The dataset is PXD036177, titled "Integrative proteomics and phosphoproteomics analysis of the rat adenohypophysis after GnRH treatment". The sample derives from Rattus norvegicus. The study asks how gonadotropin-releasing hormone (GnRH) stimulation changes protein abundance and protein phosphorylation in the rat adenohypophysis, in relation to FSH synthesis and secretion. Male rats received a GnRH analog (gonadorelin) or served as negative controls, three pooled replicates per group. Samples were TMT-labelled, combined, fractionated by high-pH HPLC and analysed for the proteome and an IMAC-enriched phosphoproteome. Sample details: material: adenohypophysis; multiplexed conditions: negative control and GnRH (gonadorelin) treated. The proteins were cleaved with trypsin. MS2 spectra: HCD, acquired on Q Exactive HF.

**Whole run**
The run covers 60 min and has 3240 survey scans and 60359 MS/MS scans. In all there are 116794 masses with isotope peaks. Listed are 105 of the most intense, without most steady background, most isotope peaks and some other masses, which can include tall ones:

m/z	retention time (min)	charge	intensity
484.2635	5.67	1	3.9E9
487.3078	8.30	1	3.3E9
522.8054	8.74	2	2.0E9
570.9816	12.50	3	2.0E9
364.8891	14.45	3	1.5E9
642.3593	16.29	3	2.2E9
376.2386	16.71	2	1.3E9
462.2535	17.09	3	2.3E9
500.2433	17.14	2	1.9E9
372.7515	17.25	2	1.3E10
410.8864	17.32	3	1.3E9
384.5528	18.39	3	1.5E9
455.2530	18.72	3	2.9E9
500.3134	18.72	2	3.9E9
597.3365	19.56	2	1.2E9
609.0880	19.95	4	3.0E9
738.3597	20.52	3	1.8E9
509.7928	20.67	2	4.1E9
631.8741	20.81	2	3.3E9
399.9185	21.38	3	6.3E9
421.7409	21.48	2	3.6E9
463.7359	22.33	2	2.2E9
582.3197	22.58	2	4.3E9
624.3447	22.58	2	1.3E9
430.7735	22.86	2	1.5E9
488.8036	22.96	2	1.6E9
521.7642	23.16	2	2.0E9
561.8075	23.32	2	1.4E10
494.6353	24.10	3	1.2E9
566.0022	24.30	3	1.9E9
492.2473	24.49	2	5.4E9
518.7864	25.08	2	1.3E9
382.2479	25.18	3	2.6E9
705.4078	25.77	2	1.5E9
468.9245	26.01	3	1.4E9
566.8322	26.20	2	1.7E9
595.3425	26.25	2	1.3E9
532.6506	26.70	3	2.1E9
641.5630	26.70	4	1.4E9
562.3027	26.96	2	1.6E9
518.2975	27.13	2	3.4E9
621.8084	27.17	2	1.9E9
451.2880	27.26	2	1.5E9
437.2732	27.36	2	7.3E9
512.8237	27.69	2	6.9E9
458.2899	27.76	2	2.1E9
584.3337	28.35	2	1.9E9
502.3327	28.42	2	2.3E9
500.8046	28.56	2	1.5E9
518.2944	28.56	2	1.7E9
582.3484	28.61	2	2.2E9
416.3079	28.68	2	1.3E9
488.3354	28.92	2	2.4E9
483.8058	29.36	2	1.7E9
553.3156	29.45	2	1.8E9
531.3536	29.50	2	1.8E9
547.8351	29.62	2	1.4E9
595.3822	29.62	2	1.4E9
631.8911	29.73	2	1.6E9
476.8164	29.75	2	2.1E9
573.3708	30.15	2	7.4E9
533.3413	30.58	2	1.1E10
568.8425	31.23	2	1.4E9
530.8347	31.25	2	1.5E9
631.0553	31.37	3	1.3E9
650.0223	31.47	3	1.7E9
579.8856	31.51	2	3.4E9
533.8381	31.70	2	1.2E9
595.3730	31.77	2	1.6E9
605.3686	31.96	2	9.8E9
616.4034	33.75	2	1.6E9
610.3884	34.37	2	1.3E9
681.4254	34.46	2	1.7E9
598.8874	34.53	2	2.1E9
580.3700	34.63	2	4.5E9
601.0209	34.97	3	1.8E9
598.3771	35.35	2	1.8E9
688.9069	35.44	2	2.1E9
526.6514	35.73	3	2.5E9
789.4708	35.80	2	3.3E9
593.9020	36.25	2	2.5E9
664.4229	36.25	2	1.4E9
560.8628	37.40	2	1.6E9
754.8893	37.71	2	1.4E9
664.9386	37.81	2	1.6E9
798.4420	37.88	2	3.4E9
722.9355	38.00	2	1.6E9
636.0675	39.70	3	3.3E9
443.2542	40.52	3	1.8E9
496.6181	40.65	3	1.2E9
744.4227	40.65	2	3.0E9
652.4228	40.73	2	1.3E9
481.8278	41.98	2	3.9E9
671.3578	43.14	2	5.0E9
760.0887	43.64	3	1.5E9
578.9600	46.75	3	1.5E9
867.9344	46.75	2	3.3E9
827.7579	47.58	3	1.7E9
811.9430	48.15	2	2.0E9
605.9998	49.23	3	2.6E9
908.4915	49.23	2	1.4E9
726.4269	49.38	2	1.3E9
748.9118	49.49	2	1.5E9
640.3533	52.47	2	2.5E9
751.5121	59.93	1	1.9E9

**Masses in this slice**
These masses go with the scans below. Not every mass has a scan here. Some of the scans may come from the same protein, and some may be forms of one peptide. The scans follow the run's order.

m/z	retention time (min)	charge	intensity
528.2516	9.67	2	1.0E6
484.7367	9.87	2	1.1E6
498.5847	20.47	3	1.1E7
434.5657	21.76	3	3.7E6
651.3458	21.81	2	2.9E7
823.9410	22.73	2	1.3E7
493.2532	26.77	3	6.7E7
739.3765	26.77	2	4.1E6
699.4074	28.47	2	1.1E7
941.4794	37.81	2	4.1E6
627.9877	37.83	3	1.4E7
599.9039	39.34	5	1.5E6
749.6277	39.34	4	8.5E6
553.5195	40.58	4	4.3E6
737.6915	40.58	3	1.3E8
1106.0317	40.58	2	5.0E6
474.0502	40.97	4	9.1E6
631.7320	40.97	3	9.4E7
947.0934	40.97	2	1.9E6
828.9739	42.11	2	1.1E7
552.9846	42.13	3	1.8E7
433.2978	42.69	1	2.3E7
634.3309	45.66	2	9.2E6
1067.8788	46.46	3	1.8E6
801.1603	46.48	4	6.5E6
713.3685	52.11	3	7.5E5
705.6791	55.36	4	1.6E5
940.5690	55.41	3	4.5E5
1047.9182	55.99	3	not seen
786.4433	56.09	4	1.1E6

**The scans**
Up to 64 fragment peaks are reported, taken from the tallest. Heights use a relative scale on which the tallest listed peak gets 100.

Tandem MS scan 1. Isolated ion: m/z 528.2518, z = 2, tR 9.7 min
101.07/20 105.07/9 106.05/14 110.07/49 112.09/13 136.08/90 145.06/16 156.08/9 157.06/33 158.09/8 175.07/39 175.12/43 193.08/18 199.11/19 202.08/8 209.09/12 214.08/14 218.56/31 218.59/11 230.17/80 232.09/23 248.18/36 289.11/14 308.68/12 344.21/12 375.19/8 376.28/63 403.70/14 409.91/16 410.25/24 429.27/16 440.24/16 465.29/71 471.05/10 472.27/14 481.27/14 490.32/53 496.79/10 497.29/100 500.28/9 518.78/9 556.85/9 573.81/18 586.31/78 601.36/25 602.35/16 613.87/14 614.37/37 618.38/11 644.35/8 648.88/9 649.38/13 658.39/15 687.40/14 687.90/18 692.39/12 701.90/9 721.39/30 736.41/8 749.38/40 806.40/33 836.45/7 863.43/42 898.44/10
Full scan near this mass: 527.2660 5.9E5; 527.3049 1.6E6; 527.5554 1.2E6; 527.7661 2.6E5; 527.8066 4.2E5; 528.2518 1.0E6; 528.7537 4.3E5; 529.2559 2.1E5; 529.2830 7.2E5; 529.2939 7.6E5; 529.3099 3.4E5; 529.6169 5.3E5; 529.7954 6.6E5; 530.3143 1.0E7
Top candidate: [+229.1629]-NQGGYGGSS
Chance of being right: 99%
Protein: Heterogeneous nuclear ribonucleoprotein A1 (Hnrnpa1, P04256)
Matched peaks: {"y1": 106.05, "y2": 193.08, "b1": 344.21, "b2": 472.27, "b4": 586.31, "b5": 749.38, "b6": 806.40, "b7": 863.43, "y2-H2O": 175.07, "y3-H2O": 232.09, "y4-H2O": 289.11, "a5": 721.39, "internal GGS": 202.08, "immonium Q": 101.07, "immonium Y": 136.08, "intact tag": 230.17}

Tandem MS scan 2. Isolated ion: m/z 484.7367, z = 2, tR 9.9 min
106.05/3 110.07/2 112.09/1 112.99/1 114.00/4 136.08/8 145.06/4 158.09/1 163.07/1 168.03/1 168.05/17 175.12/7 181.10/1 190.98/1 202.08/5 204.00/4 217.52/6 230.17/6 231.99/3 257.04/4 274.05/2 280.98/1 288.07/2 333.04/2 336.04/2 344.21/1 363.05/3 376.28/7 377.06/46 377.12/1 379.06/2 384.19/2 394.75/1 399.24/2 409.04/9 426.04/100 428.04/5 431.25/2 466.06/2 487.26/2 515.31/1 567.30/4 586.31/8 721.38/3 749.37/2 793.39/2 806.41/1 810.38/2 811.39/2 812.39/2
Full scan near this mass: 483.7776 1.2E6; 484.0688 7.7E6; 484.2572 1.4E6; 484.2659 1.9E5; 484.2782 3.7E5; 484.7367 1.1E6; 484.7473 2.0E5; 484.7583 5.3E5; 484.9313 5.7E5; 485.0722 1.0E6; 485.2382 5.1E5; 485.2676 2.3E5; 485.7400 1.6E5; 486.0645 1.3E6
Compared with scan 1, this peptide measures about 87.03 Da lighter. Recurring here: that scan's b1, b4, b5, b6 and y1.
Top candidate: [+229.1629]-NQGGYGGS
Chance of being right: 75%
Next best: something else, probability 25%
Protein: Heterogeneous nuclear ribonucleoprotein A1 (Hnrnpa1, P04256), if the peptide is right
Matched peaks: {"y1": 106.05, "y2": 163.07, "b1": 344.21, "b4": 586.31, "b5": 749.37, "b6": 806.41, "y2-H2O": 145.06, "y3-H2O": 202.08, "a5": 721.38, "immonium Y": 136.08, "intact tag": 230.17}

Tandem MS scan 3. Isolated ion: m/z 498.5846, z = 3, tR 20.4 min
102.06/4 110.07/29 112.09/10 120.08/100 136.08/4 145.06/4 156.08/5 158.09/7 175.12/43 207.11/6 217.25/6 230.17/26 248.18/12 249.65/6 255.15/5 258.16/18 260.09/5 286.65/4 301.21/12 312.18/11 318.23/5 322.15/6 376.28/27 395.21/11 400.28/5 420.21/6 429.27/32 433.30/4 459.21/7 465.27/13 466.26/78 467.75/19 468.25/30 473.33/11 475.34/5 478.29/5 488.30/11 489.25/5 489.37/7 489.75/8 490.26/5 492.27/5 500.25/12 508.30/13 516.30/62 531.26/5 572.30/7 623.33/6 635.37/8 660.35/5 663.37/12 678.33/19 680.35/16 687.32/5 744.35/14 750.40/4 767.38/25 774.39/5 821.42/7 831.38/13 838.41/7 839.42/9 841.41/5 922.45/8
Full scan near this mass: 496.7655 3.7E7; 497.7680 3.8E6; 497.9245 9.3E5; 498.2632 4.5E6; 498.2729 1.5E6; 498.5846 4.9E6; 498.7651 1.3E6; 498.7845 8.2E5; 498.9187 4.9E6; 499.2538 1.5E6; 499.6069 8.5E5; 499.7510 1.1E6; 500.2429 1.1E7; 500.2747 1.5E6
Top candidate: [+229.1629]-AQSFSGDLM[+15.9949]HR
Chance of being right: 99%
Protein: Transmembrane protein 87A (Predicted) (Tmem87a, A6HPI7)
Matched peaks: {"y1": 175.12, "y2": 312.18, "y3": 459.21, "y4": 572.30, "y4^2": 286.65, "y5": 687.32, "y6": 744.35, "y7": 831.38, "b1": 301.21, "b2": 429.27, "b3": 516.30, "b4": 663.37, "b5": 750.40, "b7": 922.45, "y1-NH3": 158.09, "y3-CH4SO": 395.21, "y4-CH4SO": 508.30, "y5-CH4SO": 623.33, "y6-CH4SO": 680.35, "y7-CH4SO": 767.38, "a3": 488.30, "a4": 635.37, "internal SG": 145.06, "internal SGD": 260.09, "immonium H": 110.07, "immonium R-NH3": 112.09, "immonium F": 120.08, "intact tag": 230.17}

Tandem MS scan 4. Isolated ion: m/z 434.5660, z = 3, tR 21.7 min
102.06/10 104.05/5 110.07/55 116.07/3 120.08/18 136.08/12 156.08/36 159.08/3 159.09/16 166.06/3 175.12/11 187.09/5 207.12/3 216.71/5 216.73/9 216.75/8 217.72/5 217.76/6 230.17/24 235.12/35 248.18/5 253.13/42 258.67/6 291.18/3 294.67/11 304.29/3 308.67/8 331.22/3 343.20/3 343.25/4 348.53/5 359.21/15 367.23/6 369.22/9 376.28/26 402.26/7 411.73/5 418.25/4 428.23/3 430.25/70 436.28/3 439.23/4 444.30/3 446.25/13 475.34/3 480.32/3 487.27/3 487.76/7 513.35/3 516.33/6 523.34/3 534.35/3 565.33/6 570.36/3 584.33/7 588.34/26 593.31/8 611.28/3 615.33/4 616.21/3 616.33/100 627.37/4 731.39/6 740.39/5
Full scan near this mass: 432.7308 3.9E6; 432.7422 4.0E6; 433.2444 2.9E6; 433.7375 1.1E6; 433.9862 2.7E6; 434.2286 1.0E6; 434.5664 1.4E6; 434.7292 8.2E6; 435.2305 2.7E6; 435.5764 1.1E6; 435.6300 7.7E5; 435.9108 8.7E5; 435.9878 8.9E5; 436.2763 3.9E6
Top candidate: [+229.1629]-ESFEGM[+15.9949]K[+229.1629]
Chance of being right: 90%
Protein: Transmembrane protein 87A (Predicted) (Tmem87a, A6HPI7)
Matched peaks: {"y1": 376.28, "b1": 359.21, "b2": 446.25, "b3": 593.31, "y3-CH4SO": 516.33, "b2-H2O": 428.23, "a1": 331.22, "a2": 418.25, "a3": 565.33, "immonium E": 102.06, "immonium M": 104.05, "immonium F": 120.08, "intact tag": 230.17}

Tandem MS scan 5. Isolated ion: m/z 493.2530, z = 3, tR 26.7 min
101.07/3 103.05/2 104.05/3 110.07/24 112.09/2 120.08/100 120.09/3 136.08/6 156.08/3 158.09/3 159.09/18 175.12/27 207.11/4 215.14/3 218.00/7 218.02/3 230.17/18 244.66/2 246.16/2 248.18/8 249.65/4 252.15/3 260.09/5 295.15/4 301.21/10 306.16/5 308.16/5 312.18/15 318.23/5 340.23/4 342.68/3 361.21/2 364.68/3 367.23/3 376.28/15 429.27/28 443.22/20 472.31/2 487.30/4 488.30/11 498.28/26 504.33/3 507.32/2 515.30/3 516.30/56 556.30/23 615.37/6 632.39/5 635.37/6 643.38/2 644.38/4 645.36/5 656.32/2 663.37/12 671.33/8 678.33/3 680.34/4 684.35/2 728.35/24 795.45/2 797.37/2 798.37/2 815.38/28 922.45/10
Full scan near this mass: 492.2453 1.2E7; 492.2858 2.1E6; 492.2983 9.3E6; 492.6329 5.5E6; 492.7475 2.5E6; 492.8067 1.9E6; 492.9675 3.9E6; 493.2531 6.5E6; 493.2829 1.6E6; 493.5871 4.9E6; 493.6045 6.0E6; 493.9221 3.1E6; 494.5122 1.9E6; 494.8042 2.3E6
Against scan 3, the neutral mass is about 15.99 Da lighter. The peaks in common include that scan's b1, b2, b3, b4, b7, y1 and y2. Shifted by that mass: that scan's y3 to 443.22, y4 to 556.30, y5 to 671.33, y6 to 728.35, y7 to 815.38.
Top candidate: [+229.1629]-AQSFSGDLMHR
Chance of being right: 99%
Protein: Transmembrane protein 87A (Predicted) (Tmem87a, A6HPI7)
Matched peaks: {"y1": 175.12, "y2": 312.18, "y3": 443.22, "y4": 556.30, "y5": 671.33, "y6": 728.35, "y6^2": 364.68, "y7": 815.38, "b1": 301.21, "b2": 429.27, "b3": 516.30, "b4": 663.37, "b7": 922.45, "y1-NH3": 158.09, "y2-NH3": 295.15, "y7-H2O": 797.37, "a3": 488.30, "a4": 635.37, "internal SGD": 260.09, "immonium Q": 101.07, "immonium M": 104.05, "immonium H": 110.07, "immonium R-NH3": 112.09, "immonium F": 120.08, "intact tag": 230.17}

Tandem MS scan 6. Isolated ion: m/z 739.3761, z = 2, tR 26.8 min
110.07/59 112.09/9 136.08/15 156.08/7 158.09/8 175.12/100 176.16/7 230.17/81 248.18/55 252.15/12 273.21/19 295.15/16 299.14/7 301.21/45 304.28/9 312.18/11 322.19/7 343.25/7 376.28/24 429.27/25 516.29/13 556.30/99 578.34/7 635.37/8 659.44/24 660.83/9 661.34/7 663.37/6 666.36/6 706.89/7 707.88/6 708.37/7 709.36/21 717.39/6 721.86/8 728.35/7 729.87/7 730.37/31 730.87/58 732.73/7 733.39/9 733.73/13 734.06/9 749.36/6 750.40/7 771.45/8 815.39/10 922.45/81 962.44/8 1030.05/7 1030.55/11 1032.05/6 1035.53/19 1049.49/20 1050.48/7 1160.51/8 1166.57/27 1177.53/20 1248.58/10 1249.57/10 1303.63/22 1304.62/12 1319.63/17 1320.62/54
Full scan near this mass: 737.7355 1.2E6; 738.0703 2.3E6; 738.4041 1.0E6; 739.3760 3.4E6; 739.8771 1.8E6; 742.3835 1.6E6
The same neutral mass as scan 5, in a different charge state and at about the same time. Shared peaks include that scan's b3, b4, b7, y1, y2, y4, y6 and y7.
Top candidate: [+229.1629]-AQSFSGDLMHR
Chance of being right: 99%
Protein: Transmembrane protein 87A (Predicted) (Tmem87a, A6HPI7)
Matched peaks: {"y1": 175.12, "y2": 312.18, "y4": 556.30, "y6": 728.35, "y7": 815.39, "y8": 962.44, "y9": 1049.49, "y10": 1177.53, "b1": 301.21, "b2": 429.27, "b3": 516.29, "b4": 663.37, "b5": 750.40, "b7": 922.45, "b8": 1035.53, "b9": 1166.57, "b10": 1303.63, "y1-NH3": 158.09, "y2-NH3": 295.15, "y10-NH3": 1160.51, "a1": 273.21, "a4": 635.37, "precursor-H2O^2": 730.37, "precursor-NH3^2": 730.87, "immonium H": 110.07, "immonium R-NH3": 112.09, "intact tag": 230.17}

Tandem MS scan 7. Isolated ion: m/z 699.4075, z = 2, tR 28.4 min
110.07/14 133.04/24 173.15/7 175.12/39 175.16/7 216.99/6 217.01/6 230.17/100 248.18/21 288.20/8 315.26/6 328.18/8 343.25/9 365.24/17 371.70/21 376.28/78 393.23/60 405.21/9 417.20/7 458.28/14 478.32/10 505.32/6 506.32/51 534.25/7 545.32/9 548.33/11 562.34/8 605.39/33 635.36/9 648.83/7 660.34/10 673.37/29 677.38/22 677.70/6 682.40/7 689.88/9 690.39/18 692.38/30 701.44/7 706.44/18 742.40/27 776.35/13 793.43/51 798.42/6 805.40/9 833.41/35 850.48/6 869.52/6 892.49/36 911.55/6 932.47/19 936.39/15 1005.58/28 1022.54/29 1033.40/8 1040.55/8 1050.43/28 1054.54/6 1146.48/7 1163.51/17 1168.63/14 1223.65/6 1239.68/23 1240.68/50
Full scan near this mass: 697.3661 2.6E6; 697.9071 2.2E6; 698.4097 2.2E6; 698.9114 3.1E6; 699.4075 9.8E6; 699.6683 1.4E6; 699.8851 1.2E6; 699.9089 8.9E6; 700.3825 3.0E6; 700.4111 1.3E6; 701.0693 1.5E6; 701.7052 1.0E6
Top candidate: [+229.1629]-YIVTGSGDK[+229.1629]
Chance of being right: 99%
Protein: TLE family member 1, transcriptional corepressor (Tle1, A0A8I6AT29) (or a close relative)
Matched peaks: {"y1": 376.28, "y3": 548.33, "y4": 635.36, "y5": 692.38, "y6": 793.43, "y7": 892.49, "y8": 1005.58, "b1": 393.23, "b2": 506.32, "b3": 605.39, "b4": 706.44, "b6": 850.48, "b8": 1022.54, "a1": 365.24, "a2": 478.32, "intact tag": 230.17}
Likely also present: [+229.1629]-LDSQC[+57.0215]VLNC[+57.0215]NQETER/3 at m/z 699.00, with y1 175.12, y3 405.21, b2 458.28, y4 534.25, b3 545.32, b4 673.37, y6 776.35, b5 833.41, b6 932.47, y7 936.39, y8 1050.43, y9 1163.51

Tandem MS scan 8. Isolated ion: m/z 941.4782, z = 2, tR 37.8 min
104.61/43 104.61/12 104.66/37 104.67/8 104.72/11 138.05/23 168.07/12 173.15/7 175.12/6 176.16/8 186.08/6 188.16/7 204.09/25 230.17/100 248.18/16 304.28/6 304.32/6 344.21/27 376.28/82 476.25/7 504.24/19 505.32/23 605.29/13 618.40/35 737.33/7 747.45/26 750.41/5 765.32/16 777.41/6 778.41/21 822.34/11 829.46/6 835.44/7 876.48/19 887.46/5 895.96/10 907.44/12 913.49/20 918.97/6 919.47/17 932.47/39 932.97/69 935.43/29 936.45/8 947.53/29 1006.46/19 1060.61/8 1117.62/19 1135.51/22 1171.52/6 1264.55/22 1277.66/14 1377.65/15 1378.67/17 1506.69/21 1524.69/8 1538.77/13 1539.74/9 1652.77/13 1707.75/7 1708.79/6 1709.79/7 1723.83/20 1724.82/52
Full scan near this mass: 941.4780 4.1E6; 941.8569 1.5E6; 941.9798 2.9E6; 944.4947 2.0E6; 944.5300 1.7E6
Top candidate: [+229.1629]-NC[+57.0215]TC[+57.0215]GLAEELEK[+229.1629]
Chance of being right: 99%
Protein: Anamorsin (Ciapin1, Q5XID1)
Matched peaks: {"y1": 376.28, "y2": 505.32, "y3": 618.40, "y4": 747.45, "y5": 876.48, "y6": 947.53, "y7": 1060.61, "y8": 1117.62, "y9": 1277.66, "b1": 344.21, "b2": 504.24, "b3": 605.29, "b4": 765.32, "b5": 822.34, "b6": 935.43, "b7": 1006.46, "b8": 1135.51, "b9": 1264.55, "b10": 1377.65, "b11": 1506.69, "a2": 476.25, "a4": 737.33, "a6": 907.44, "precursor-H2O^2": 932.47, "precursor-NH3^2": 932.97, "intact tag": 230.17}

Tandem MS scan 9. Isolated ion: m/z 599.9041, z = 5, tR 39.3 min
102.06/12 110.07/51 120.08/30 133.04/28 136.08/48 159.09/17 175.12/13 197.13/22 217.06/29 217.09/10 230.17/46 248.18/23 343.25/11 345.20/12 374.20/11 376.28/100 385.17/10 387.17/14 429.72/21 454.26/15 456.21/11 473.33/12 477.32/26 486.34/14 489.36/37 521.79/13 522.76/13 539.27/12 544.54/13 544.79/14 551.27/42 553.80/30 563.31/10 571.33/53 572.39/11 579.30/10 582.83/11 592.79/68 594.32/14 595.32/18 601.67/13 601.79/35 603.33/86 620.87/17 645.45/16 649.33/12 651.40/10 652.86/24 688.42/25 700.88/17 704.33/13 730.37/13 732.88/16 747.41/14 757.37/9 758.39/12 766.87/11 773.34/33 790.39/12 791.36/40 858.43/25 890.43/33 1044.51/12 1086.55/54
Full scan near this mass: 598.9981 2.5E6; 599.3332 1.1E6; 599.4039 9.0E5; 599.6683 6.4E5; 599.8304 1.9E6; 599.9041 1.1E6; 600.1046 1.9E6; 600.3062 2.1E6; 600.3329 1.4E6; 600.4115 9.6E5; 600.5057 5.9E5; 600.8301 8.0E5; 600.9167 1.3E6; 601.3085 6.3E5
Top candidate: [+229.1629]-SHFEQWGTLTDC[+57.0215]VVM[+15.9949]RDPNTK[+229.1629]
Chance of being right: 99%
Protein: Heterogeneous nuclear ribonucleoprotein A1 (Hnrnpa1, P04256)
Matched peaks: {"y1": 376.28, "y2": 477.32, "y4": 688.42, "y7^2": 553.80, "y8^2": 603.33, "y9^2": 652.86, "y10^2": 732.88, "y11^2": 790.39, "b2": 454.26, "b4": 730.37, "b5": 858.43, "b5^2": 429.72, "b6": 1044.51, "b6^2": 522.76, "b7^2": 551.27, "b8^2": 601.79, "y7-CH4SO^2": 521.79, "y7-H2O^2": 544.79, "y8-CH4SO^2": 571.33, "y8-H2O^2": 594.32, "y9-CH4SO^2": 620.87, "y10-CH4SO^2": 700.88, "y11-CH4SO^2": 758.39, "b8-H2O^2": 592.79, "b9-H2O^2": 649.33, "b11-H2O^2": 757.37, "immonium E": 102.06, "immonium H": 110.07, "immonium F": 120.08, "immonium C(cam)": 133.04, "immonium W": 159.09, "intact tag": 230.17}

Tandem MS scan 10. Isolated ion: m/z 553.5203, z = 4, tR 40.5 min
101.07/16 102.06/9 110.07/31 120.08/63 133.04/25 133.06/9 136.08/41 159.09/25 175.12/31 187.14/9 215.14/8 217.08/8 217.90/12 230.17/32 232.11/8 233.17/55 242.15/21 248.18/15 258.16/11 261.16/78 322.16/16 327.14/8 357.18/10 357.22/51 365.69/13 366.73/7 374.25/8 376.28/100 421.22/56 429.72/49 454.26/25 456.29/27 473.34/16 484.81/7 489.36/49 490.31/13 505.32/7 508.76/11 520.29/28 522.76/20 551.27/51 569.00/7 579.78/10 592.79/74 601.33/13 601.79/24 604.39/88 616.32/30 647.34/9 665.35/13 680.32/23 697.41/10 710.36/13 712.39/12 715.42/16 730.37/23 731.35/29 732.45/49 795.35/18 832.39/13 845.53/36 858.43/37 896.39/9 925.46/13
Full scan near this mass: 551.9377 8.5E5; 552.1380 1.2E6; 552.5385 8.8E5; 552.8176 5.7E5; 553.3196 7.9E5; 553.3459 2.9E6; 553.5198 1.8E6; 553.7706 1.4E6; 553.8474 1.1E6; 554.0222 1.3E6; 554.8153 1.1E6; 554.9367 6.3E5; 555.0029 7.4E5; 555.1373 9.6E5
Relative to scan 9, this peptide measures about 784.43 Da lighter. Recurring here: scan 9's b2, b4, b5, b5^2, b6^2, b7^2 and b8^2.
Top candidate: [+229.1629]-SHFEQWGTLTDC[+57.0215]VVM[+15.9949]R
Chance of being right: 99%
Protein: Heterogeneous nuclear ribonucleoprotein A1 (Hnrnpa1, P04256)
Matched peaks: {"y1": 175.12, "y2": 322.16, "y3": 421.22, "y4": 520.29, "y5": 680.32, "y6": 795.35, "y7": 896.39, "b2": 454.26, "b3": 601.33, "b4": 730.37, "b4^2": 365.69, "b5": 858.43, "b5^2": 429.72, "b6^2": 522.76, "b7^2": 551.27, "b8^2": 601.79, "y2-CH4SO": 258.16, "y3-CH4SO": 357.22, "y4-CH4SO": 456.29, "y5-CH4SO": 616.32, "y6-CH4SO": 731.35, "y7-CH4SO": 832.39, "b8-H2O^2": 592.79, "immonium Q": 101.07, "immonium E": 102.06, "immonium H": 110.07, "immonium F": 120.08, "immonium C(cam)": 133.04, "immonium W": 159.09, "intact tag": 230.17}

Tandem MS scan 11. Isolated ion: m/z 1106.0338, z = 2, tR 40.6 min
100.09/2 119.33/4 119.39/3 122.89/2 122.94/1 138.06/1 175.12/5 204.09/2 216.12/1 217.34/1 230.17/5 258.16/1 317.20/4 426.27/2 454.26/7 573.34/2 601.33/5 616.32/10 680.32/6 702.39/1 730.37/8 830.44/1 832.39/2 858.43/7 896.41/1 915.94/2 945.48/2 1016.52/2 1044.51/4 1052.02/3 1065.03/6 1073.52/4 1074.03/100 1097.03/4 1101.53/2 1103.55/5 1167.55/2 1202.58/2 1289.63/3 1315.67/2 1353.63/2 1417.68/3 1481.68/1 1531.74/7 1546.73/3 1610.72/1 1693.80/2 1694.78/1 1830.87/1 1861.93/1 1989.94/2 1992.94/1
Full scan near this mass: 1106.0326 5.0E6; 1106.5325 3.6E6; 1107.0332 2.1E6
The same neutral mass as scan 10, in a different charge state and at about the same time. Shared peaks include that scan's b2, b3, b4, b5, y1 and y5.
Top candidate: [+229.1629]-SHFEQWGTLTDC[+57.0215]VVM[+15.9949]R
Chance of being right: 99%
Protein: Heterogeneous nuclear ribonucleoprotein A1 (Hnrnpa1, P04256)
Matched peaks: {"y1": 175.12, "y5": 680.32, "y10": 1167.55, "y11": 1353.63, "y12": 1481.68, "y13": 1610.72, "b1": 317.20, "b2": 454.26, "b3": 601.33, "b4": 730.37, "b5": 858.43, "b6": 1044.51, "b7": 1101.53, "b8": 1202.58, "b9": 1315.67, "b11": 1531.74, "y2-CH4SO": 258.16, "y5-CH4SO": 616.32, "y7-CH4SO": 832.39, "y8-CH4SO": 945.48, "y10-CH4SO": 1103.55, "y11-CH4SO": 1289.63, "y12-CH4SO": 1417.68, "y13-CH4SO": 1546.73, "y14-CH4SO": 1693.80, "y15-CH4SO": 1830.87, "a2": 426.27, "a3": 573.34, "a5": 830.44, "a6": 1016.52, "precursor-CH4SO^2": 1074.03, "precursor-H2O^2": 1097.03, "intact tag": 230.17}

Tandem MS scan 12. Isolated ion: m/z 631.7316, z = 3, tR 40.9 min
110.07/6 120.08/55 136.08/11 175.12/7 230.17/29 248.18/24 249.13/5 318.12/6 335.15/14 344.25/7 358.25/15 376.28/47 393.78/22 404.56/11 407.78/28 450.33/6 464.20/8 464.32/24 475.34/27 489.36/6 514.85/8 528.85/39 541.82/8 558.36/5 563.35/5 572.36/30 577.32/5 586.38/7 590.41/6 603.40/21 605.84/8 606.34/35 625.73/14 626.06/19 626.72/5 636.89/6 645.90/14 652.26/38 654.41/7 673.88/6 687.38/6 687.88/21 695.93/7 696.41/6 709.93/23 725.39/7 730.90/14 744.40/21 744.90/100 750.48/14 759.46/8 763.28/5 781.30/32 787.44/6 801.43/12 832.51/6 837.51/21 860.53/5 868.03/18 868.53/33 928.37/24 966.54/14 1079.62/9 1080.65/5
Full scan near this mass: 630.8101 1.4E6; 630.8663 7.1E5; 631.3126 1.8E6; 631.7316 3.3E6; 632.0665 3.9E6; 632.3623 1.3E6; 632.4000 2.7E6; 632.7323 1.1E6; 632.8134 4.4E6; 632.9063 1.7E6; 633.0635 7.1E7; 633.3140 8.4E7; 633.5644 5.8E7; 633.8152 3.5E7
Top candidate: [+229.1629]-K[+229.1629]QVLESFQVK[+229.1629]
Chance of being right: 99%
Protein: CD9 antigen (Cd9, P40241)
Matched peaks: {"y1": 376.28, "y2": 475.34, "y3": 603.40, "y4": 750.48, "y5": 837.51, "y6": 966.54, "y7": 1079.62, "b2^2": 358.25, "b3^2": 407.78, "b4^2": 464.32, "b5^2": 528.85, "b6^2": 572.36, "b7^2": 645.90, "b8^2": 709.93, "b9^2": 759.46, "y3-NH3": 586.38, "b6-H2O^2": 563.35, "b7-H2O^2": 636.89, "precursor-H2O^3": 625.73, "precursor-NH3^3": 626.06, "immonium F": 120.08, "intact tag": 230.17}

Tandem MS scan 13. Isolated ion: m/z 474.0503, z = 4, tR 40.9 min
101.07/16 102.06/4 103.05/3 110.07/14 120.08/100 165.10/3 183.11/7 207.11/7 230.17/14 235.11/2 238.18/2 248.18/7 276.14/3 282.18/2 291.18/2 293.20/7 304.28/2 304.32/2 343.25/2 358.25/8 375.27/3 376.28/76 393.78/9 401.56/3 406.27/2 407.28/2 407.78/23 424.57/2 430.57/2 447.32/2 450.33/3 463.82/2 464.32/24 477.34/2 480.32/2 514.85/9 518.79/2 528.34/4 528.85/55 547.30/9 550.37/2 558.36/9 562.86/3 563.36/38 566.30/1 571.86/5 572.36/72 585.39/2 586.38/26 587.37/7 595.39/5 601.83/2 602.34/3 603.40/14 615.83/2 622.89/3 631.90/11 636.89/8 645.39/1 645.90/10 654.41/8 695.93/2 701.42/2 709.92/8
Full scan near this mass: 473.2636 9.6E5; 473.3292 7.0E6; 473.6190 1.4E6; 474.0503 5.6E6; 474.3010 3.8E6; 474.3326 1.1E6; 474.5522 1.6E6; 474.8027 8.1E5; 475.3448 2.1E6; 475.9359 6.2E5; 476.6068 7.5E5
Same neutral mass as scan 12, in a different charge state and at about the same time. Recurring here: scan 12's b3^2, b4^2, b5^2, b6^2, b7^2, b8^2, y1 and y3.
Top candidate: [+229.1629]-K[+229.1629]QVLESFQVK[+229.1629]
Chance of being right: 99%
Protein: CD9 antigen (Cd9, P40241)
Matched peaks: {"y1": 376.28, "y2^2": 238.18, "y3": 603.40, "b2^2": 358.25, "b3^2": 407.78, "b4^2": 464.32, "b5^2": 528.85, "b6^2": 572.36, "b7^2": 645.90, "b8^2": 709.92, "y3-H2O": 585.39, "y3-NH3": 586.38, "b6-H2O^2": 563.36, "b7-H2O^2": 636.89, "b8-NH3^2": 701.42, "internal SF-CO": 207.11, "internal SF": 235.11, "internal FQ": 276.14, "immonium Q": 101.07, "immonium E": 102.06, "immonium F": 120.08, "intact tag": 230.17}

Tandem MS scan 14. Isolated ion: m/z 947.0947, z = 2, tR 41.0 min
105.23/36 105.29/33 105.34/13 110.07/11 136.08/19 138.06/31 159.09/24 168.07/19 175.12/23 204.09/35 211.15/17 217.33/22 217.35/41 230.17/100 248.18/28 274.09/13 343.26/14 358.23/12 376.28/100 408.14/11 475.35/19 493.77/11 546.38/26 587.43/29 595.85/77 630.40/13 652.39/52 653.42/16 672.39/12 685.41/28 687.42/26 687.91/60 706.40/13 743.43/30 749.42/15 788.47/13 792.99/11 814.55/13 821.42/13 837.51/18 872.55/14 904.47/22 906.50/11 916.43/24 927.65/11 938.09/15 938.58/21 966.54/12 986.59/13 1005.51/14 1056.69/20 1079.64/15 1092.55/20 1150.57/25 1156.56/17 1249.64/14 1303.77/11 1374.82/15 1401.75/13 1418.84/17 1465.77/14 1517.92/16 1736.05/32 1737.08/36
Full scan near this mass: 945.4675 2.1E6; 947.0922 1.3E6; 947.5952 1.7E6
The same neutral mass as scan 12, in a different charge state and at about the same time. Shared peaks include that scan's y1, y2, y5, y6 and y7.
Top candidate: [+229.1629]-K[+229.1629]QVLESFQVK[+229.1629]
Chance of being right: 99%
Protein: CD9 antigen (Cd9, P40241)
Matched peaks: {"y1": 376.28, "y2": 475.35, "y5": 837.51, "y6": 966.54, "y7": 1079.64, "b1": 587.43, "b3": 814.55, "b4": 927.65, "b5": 1056.69, "b8": 1418.84, "b9": 1517.92, "precursor-H2O^2": 938.09, "precursor-NH3^2": 938.58, "intact tag": 230.17}

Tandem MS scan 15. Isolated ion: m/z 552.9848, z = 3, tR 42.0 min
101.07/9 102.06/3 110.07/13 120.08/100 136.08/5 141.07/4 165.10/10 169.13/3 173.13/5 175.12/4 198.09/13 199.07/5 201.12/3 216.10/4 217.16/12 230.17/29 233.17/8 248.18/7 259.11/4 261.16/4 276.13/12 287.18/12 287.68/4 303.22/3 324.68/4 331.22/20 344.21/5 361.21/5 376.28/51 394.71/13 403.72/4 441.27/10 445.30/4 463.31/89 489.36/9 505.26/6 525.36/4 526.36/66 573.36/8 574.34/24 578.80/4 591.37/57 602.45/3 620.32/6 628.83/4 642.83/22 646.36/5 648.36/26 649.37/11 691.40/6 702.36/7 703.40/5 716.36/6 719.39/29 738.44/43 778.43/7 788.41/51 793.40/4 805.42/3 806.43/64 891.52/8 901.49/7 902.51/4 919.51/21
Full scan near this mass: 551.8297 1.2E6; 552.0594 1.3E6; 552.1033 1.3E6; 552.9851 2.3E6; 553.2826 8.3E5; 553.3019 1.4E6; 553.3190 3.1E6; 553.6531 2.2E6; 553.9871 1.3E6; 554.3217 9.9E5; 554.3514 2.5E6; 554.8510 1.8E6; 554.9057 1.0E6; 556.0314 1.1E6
Top candidate: [+229.1629]-TPYGASIFQSK[+229.1629]
Chance of being right: 99%
Protein: TLE family member 1, transcriptional corepressor (Tle1, A0A8I6AT29) (or a close relative)
Matched peaks: {"y1": 376.28, "y2": 463.31, "y3": 591.37, "y4": 738.44, "b1": 331.22, "b4": 648.36, "b5": 719.39, "b6": 806.43, "b7": 919.51, "y2-H2O": 445.30, "y3-H2O": 573.36, "y3-NH3": 574.34, "y3-H2O^2": 287.18, "y4-NH3^2": 361.21, "b6-H2O": 788.41, "b7-H2O": 901.49, "a1": 303.22, "a5": 691.40, "a6": 778.43, "a7": 891.52, "internal SI-CO": 173.13, "internal QS-H2O": 198.09, "internal SI": 201.12, "internal QS": 216.10, "internal IF-CO": 233.17, "internal IF": 261.16, "internal FQ": 276.13, "immonium Q": 101.07, "immonium F": 120.08, "immonium Y": 136.08, "intact tag": 230.17}

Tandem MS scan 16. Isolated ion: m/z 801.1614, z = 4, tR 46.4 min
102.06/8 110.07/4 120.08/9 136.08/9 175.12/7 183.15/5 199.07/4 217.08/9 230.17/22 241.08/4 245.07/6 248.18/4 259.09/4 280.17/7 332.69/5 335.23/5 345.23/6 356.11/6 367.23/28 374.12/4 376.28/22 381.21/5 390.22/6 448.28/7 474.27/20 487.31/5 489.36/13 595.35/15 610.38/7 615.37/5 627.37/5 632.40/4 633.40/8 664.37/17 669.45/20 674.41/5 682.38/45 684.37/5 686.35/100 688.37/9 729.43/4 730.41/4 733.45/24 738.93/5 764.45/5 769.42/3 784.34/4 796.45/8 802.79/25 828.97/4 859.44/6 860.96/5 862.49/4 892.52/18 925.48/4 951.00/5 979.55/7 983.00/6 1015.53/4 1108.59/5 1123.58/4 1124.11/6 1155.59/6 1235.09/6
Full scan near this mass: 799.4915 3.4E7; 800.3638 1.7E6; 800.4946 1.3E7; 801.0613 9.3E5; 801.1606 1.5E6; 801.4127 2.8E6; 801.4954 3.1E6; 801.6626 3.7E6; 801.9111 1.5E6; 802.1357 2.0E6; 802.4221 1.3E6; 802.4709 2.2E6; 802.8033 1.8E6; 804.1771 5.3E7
Top candidate: [+229.1629]-FAFSPLSEEDEEDEQK[+229.1629]EPM[+15.9949]LK[+229.1629]
Chance of being right: 99%
Protein: Transmembrane protein 87A (Predicted) (Tmem87a, A6HPI7)
Matched peaks: {"y1": 376.28, "y2": 489.36, "y4": 733.45, "y4^2": 367.23, "y5": 862.49, "y6^2": 610.38, "y7^2": 674.41, "y8^2": 738.93, "y9^2": 796.45, "y10^2": 860.96, "y11^2": 925.48, "y12^2": 983.00, "b2": 448.28, "b3": 595.35, "b4": 682.38, "b6": 892.52, "b7": 979.55, "b8": 1108.59, "b17^2": 1235.09, "y4-CH4SO": 669.45, "y4-CH4SO^2": 335.23, "y9-CH4SO^2": 764.45, "y10-CH4SO^2": 828.97, "y12-CH4SO^2": 951.00, "b4-H2O": 664.37, "internal SE-H2O": 199.07, "internal SE": 217.08, "internal EE-H2O": 241.08, "internal EE": 259.09, "internal EED-H2O": 356.11, "internal EED": 374.12, "internal K[+229.1629]E": 487.31, "internal EQK[+229.1629]": 615.37, "immonium E": 102.06, "immonium F": 120.08, "intact tag": 230.17}

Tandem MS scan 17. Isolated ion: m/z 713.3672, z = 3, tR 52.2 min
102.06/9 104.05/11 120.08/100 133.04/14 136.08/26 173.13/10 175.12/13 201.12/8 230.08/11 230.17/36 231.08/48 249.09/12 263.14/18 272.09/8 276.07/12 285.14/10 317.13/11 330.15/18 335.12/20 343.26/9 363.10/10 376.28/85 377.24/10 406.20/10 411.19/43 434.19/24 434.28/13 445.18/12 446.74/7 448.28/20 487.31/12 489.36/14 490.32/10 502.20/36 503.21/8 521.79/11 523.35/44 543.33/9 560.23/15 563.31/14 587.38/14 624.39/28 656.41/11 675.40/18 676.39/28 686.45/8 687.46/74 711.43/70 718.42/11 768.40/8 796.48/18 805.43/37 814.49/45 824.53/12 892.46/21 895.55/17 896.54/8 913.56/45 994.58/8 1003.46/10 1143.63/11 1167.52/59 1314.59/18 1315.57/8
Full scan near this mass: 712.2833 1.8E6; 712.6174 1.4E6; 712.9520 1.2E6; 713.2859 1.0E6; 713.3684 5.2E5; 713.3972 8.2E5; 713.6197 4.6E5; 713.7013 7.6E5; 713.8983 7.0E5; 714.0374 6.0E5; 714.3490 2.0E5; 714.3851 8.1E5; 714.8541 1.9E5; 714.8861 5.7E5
Top candidate: [+229.1629]-LFGEESC[+57.0215]DFLSTFK[+229.1629]
Chance of being right: 99%
Protein: Serpin B12 (Serpinb8, A6JSW1)
Matched peaks: {"y1": 376.28, "y2": 523.35, "y3": 624.39, "y4": 711.43, "b1": 343.26, "b2": 490.32, "b4": 676.39, "b5": 805.43, "b6": 892.46, "b8": 1167.52, "b9": 1314.59, "internal SC[+57.0215]D": 363.10, "immonium E": 102.06, "immonium F": 120.08, "immonium C(cam)": 133.04, "intact tag": 230.17}

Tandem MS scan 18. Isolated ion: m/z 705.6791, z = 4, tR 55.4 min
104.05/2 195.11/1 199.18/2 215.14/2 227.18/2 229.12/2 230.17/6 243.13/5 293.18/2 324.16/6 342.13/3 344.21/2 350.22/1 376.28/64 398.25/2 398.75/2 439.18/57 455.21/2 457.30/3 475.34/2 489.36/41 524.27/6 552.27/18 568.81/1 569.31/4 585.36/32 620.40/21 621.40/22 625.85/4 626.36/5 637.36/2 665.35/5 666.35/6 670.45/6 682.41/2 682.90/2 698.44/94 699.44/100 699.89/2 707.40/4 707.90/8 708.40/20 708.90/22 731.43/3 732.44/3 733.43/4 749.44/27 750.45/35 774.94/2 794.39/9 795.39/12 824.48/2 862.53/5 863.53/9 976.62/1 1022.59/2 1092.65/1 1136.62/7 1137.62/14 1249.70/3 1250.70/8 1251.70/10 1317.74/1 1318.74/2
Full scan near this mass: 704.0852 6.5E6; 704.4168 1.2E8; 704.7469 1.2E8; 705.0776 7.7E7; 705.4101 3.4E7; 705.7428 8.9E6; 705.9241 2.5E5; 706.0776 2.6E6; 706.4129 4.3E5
Top candidate: [+229.1629]-YK[+229.1629]GESVQNALVLAELLSAVK[+229.1629]
Chance of being right: 90%
Protein: Transmembrane protein 87A (Predicted) (Tmem87a, A6HPI7)
Matched peaks: {"y1": 376.28, "y2": 475.34, "b7": 1250.70, "b7^2": 625.85, "b8^2": 682.90, "b10^2": 774.94, "b11^2": 824.48, "intact tag": 230.17, "b7^2 iso1": 626.36, "b7 iso1": 1251.70}
Likely also present: [+229.1629]-NLQIPPEDLIEMLK[+229.1629]/3 at m/z 704.41, with b2 457.30, y2 489.36, b3 585.36, y3 620.40, b4 698.44, y4 749.44, y5 862.53, b8 1136.62, b9 1249.70

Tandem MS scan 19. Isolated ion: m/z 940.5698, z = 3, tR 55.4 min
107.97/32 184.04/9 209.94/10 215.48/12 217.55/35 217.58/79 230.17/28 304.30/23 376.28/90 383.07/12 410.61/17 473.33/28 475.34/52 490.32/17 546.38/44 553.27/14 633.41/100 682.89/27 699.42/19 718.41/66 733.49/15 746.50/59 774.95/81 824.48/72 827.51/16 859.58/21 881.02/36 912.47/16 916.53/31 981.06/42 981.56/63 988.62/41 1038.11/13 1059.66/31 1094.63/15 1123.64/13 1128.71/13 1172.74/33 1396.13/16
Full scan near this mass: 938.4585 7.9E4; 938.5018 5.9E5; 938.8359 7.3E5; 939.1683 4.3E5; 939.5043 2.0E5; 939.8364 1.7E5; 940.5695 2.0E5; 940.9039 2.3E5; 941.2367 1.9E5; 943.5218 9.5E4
Same neutral mass as scan 18, in a different charge state and at about the same time. Shared peaks include scan 18's b8^2, b10^2, b11^2, y1 and y2.
Top candidate: [+229.1629]-YK[+229.1629]GESVQNALVLAELLSAVK[+229.1629]
Chance of being right: 99%
Protein: Transmembrane protein 87A (Predicted) (Tmem87a, A6HPI7)
Matched peaks: {"y1": 376.28, "y2": 475.34, "y3": 546.38, "y4": 633.41, "y5": 746.50, "y6": 859.58, "y7": 988.62, "y8": 1059.66, "y9": 1172.74, "b8^2": 682.89, "b9^2": 718.41, "b10^2": 774.95, "b11^2": 824.48, "b12^2": 881.02, "b13^2": 916.53, "b14^2": 981.06, "intact tag": 230.17, "b14^2 iso1": 981.56}

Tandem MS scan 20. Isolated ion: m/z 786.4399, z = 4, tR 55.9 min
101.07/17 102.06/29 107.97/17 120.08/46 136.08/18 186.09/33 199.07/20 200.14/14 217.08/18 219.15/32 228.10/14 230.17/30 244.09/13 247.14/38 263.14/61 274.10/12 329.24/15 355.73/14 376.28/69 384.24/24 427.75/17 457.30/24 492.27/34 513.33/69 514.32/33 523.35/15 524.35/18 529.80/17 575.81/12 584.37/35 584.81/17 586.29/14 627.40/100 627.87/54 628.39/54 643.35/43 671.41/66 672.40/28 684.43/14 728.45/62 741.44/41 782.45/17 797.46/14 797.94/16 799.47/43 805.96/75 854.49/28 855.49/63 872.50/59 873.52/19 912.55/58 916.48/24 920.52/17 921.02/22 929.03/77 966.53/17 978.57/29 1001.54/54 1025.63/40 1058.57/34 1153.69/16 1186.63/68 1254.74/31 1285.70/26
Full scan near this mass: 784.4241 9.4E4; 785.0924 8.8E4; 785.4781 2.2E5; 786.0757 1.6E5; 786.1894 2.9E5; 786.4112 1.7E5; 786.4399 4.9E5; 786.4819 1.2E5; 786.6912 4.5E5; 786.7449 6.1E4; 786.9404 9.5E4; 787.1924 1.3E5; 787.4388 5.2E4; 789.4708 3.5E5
Top candidate: [+229.1629]-VQGLTGSEGQVFVENITQLLQSAHK[+229.1629] picked at isotope +1
Chance of being right: 99%
Protein: Anamorsin (Ciapin1, Q5XID1)
Matched peaks: {"y1": 376.28, "y2": 513.33, "y3": 584.37, "y4": 671.41, "y5": 799.47, "y6": 912.55, "y7": 1025.63, "y8": 1153.69, "y9": 1254.74, "y9^2": 627.87, "y10^2": 684.43, "y11^2": 741.44, "y12^2": 805.96, "y13^2": 855.49, "y14^2": 929.03, "y15^2": 978.57, "b1": 329.24, "b2": 457.30, "b3": 514.32, "b4": 627.40, "b5": 728.45, "b7": 872.50, "b8": 1001.54, "b9": 1058.57, "b10": 1186.63, "b11": 1285.70, "y5-NH3": 782.45, "y14-NH3^2": 920.52, "b7-H2O": 854.49, "internal QG": 186.09, "internal SE-H2O": 199.07, "internal SE": 217.08, "internal VF-CO": 219.15, "internal EN": 244.09, "internal VF": 247.14, "internal GSE": 274.10, "immonium Q": 101.07, "immonium E": 102.06, "immonium F": 120.08, "intact tag": 230.17, "y14-NH3^2 iso1": 921.02}

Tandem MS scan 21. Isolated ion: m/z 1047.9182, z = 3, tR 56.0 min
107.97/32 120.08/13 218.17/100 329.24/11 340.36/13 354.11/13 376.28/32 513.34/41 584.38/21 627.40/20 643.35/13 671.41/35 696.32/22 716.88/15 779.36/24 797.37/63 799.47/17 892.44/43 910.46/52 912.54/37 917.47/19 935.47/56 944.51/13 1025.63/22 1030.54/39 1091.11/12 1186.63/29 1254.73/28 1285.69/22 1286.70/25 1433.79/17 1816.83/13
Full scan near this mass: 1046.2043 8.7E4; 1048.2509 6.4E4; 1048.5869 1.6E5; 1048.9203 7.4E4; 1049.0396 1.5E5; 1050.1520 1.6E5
Top candidate: [+229.1629]-VQGLTGSEGQVFVENITQLLQSAHK[+229.1629]
Chance of being right: 99%
Protein: Anamorsin (Ciapin1, Q5XID1)
Matched peaks: {"y1": 376.28, "y2": 513.34, "y3": 584.38, "y4": 671.41, "y5": 799.47, "y6": 912.54, "y7": 1025.63, "y9": 1254.73, "b1": 329.24, "b4": 627.40, "b10": 1186.63, "b11": 1285.69, "immonium F": 120.08, "b11 iso1": 1286.70}

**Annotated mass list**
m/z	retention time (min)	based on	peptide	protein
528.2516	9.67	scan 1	[+229.1629]-NQGGYGGSS	Hnrnpa1
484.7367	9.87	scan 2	[+229.1629]-NQGGYGGS (uncertain)	Hnrnpa1, if the peptide is right
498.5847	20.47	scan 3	[+229.1629]-AQSFSGDLM[+15.9949]HR	Tmem87a
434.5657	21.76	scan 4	[+229.1629]-ESFEGM[+15.9949]K[+229.1629]	Tmem87a
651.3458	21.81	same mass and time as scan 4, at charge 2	[+229.1629]-ESFEGM[+15.9949]K[+229.1629]	Tmem87a
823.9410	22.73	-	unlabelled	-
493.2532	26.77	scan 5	[+229.1629]-AQSFSGDLMHR	Tmem87a
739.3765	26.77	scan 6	[+229.1629]-AQSFSGDLMHR	Tmem87a
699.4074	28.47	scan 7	[+229.1629]-YIVTGSGDK[+229.1629]	Tle1 (or a close relative)
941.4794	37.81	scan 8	[+229.1629]-NC[+57.0215]TC[+57.0215]GLAEELEK[+229.1629]	Ciapin1
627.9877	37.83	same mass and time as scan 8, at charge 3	[+229.1629]-NC[+57.0215]TC[+57.0215]GLAEELEK[+229.1629]	Ciapin1
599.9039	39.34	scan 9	[+229.1629]-SHFEQWGTLTDC[+57.0215]VVM[+15.9949]RDPNTK[+229.1629]	Hnrnpa1
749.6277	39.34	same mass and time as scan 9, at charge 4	[+229.1629]-SHFEQWGTLTDC[+57.0215]VVM[+15.9949]RDPNTK[+229.1629]	Hnrnpa1
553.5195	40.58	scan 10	[+229.1629]-SHFEQWGTLTDC[+57.0215]VVM[+15.9949]R	Hnrnpa1
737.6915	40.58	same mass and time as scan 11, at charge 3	[+229.1629]-SHFEQWGTLTDC[+57.0215]VVM[+15.9949]R	Hnrnpa1
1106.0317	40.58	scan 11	[+229.1629]-SHFEQWGTLTDC[+57.0215]VVM[+15.9949]R	Hnrnpa1
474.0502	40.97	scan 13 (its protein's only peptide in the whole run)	[+229.1629]-K[+229.1629]QVLESFQVK[+229.1629]	Cd9 (rests on one peptide)
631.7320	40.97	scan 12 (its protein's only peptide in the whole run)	[+229.1629]-K[+229.1629]QVLESFQVK[+229.1629]	Cd9 (rests on one peptide)
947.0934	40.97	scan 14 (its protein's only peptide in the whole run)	[+229.1629]-K[+229.1629]QVLESFQVK[+229.1629]	Cd9 (rests on one peptide)
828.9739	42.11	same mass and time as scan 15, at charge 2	[+229.1629]-TPYGASIFQSK[+229.1629]	Tle1 (or a close relative)
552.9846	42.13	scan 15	[+229.1629]-TPYGASIFQSK[+229.1629]	Tle1 (or a close relative)
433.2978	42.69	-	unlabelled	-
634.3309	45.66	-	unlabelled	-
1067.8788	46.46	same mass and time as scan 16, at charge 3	[+229.1629]-FAFSPLSEEDEEDEQK[+229.1629]EPM[+15.9949]LK[+229.1629]	Tmem87a
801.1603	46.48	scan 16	[+229.1629]-FAFSPLSEEDEEDEQK[+229.1629]EPM[+15.9949]LK[+229.1629]	Tmem87a
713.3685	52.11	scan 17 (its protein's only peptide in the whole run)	[+229.1629]-LFGEESC[+57.0215]DFLSTFK[+229.1629]	Serpinb8 (rests on one peptide)
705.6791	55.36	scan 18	[+229.1629]-YK[+229.1629]GESVQNALVLAELLSAVK[+229.1629]	Tmem87a
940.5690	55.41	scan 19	[+229.1629]-YK[+229.1629]GESVQNALVLAELLSAVK[+229.1629]	Tmem87a
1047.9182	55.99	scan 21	[+229.1629]-VQGLTGSEGQVFVENITQLLQSAHK[+229.1629]	Ciapin1
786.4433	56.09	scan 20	[+229.1629]-VQGLTGSEGQVFVENITQLLQSAHK[+229.1629] picked at isotope +1	Ciapin1

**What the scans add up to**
- Scans 1, 9, 10 and 11: 3 peptides of Heterogeneous nuclear ribonucleoprotein A1 (Hnrnpa1, P04256). These scans cover residues 32-52 and 301-309 of its 320 residues. Scan 2 may belong here too.
- Scans 3, 4, 5, 6, 16, 18 and 19: 4 peptides of Transmembrane protein 87A (Predicted) (Tmem87a, A6HPI7). These scans cover residues 171-181, 322-341 and 501-528 of its 587 residues.
- Scans 7 and 15: 2 peptides of TLE family member 1, transcriptional corepressor (Tle1, A0A8I6AT29). These scans cover residues 761-771 and 787-795 of its 804 residues. Each could also come from a close relative.
- Scans 8, 20 and 21: 2 peptides of Anamorsin (Ciapin1, Q5XID1). These scans cover residues 32-56 and 246-257 of its 309 residues.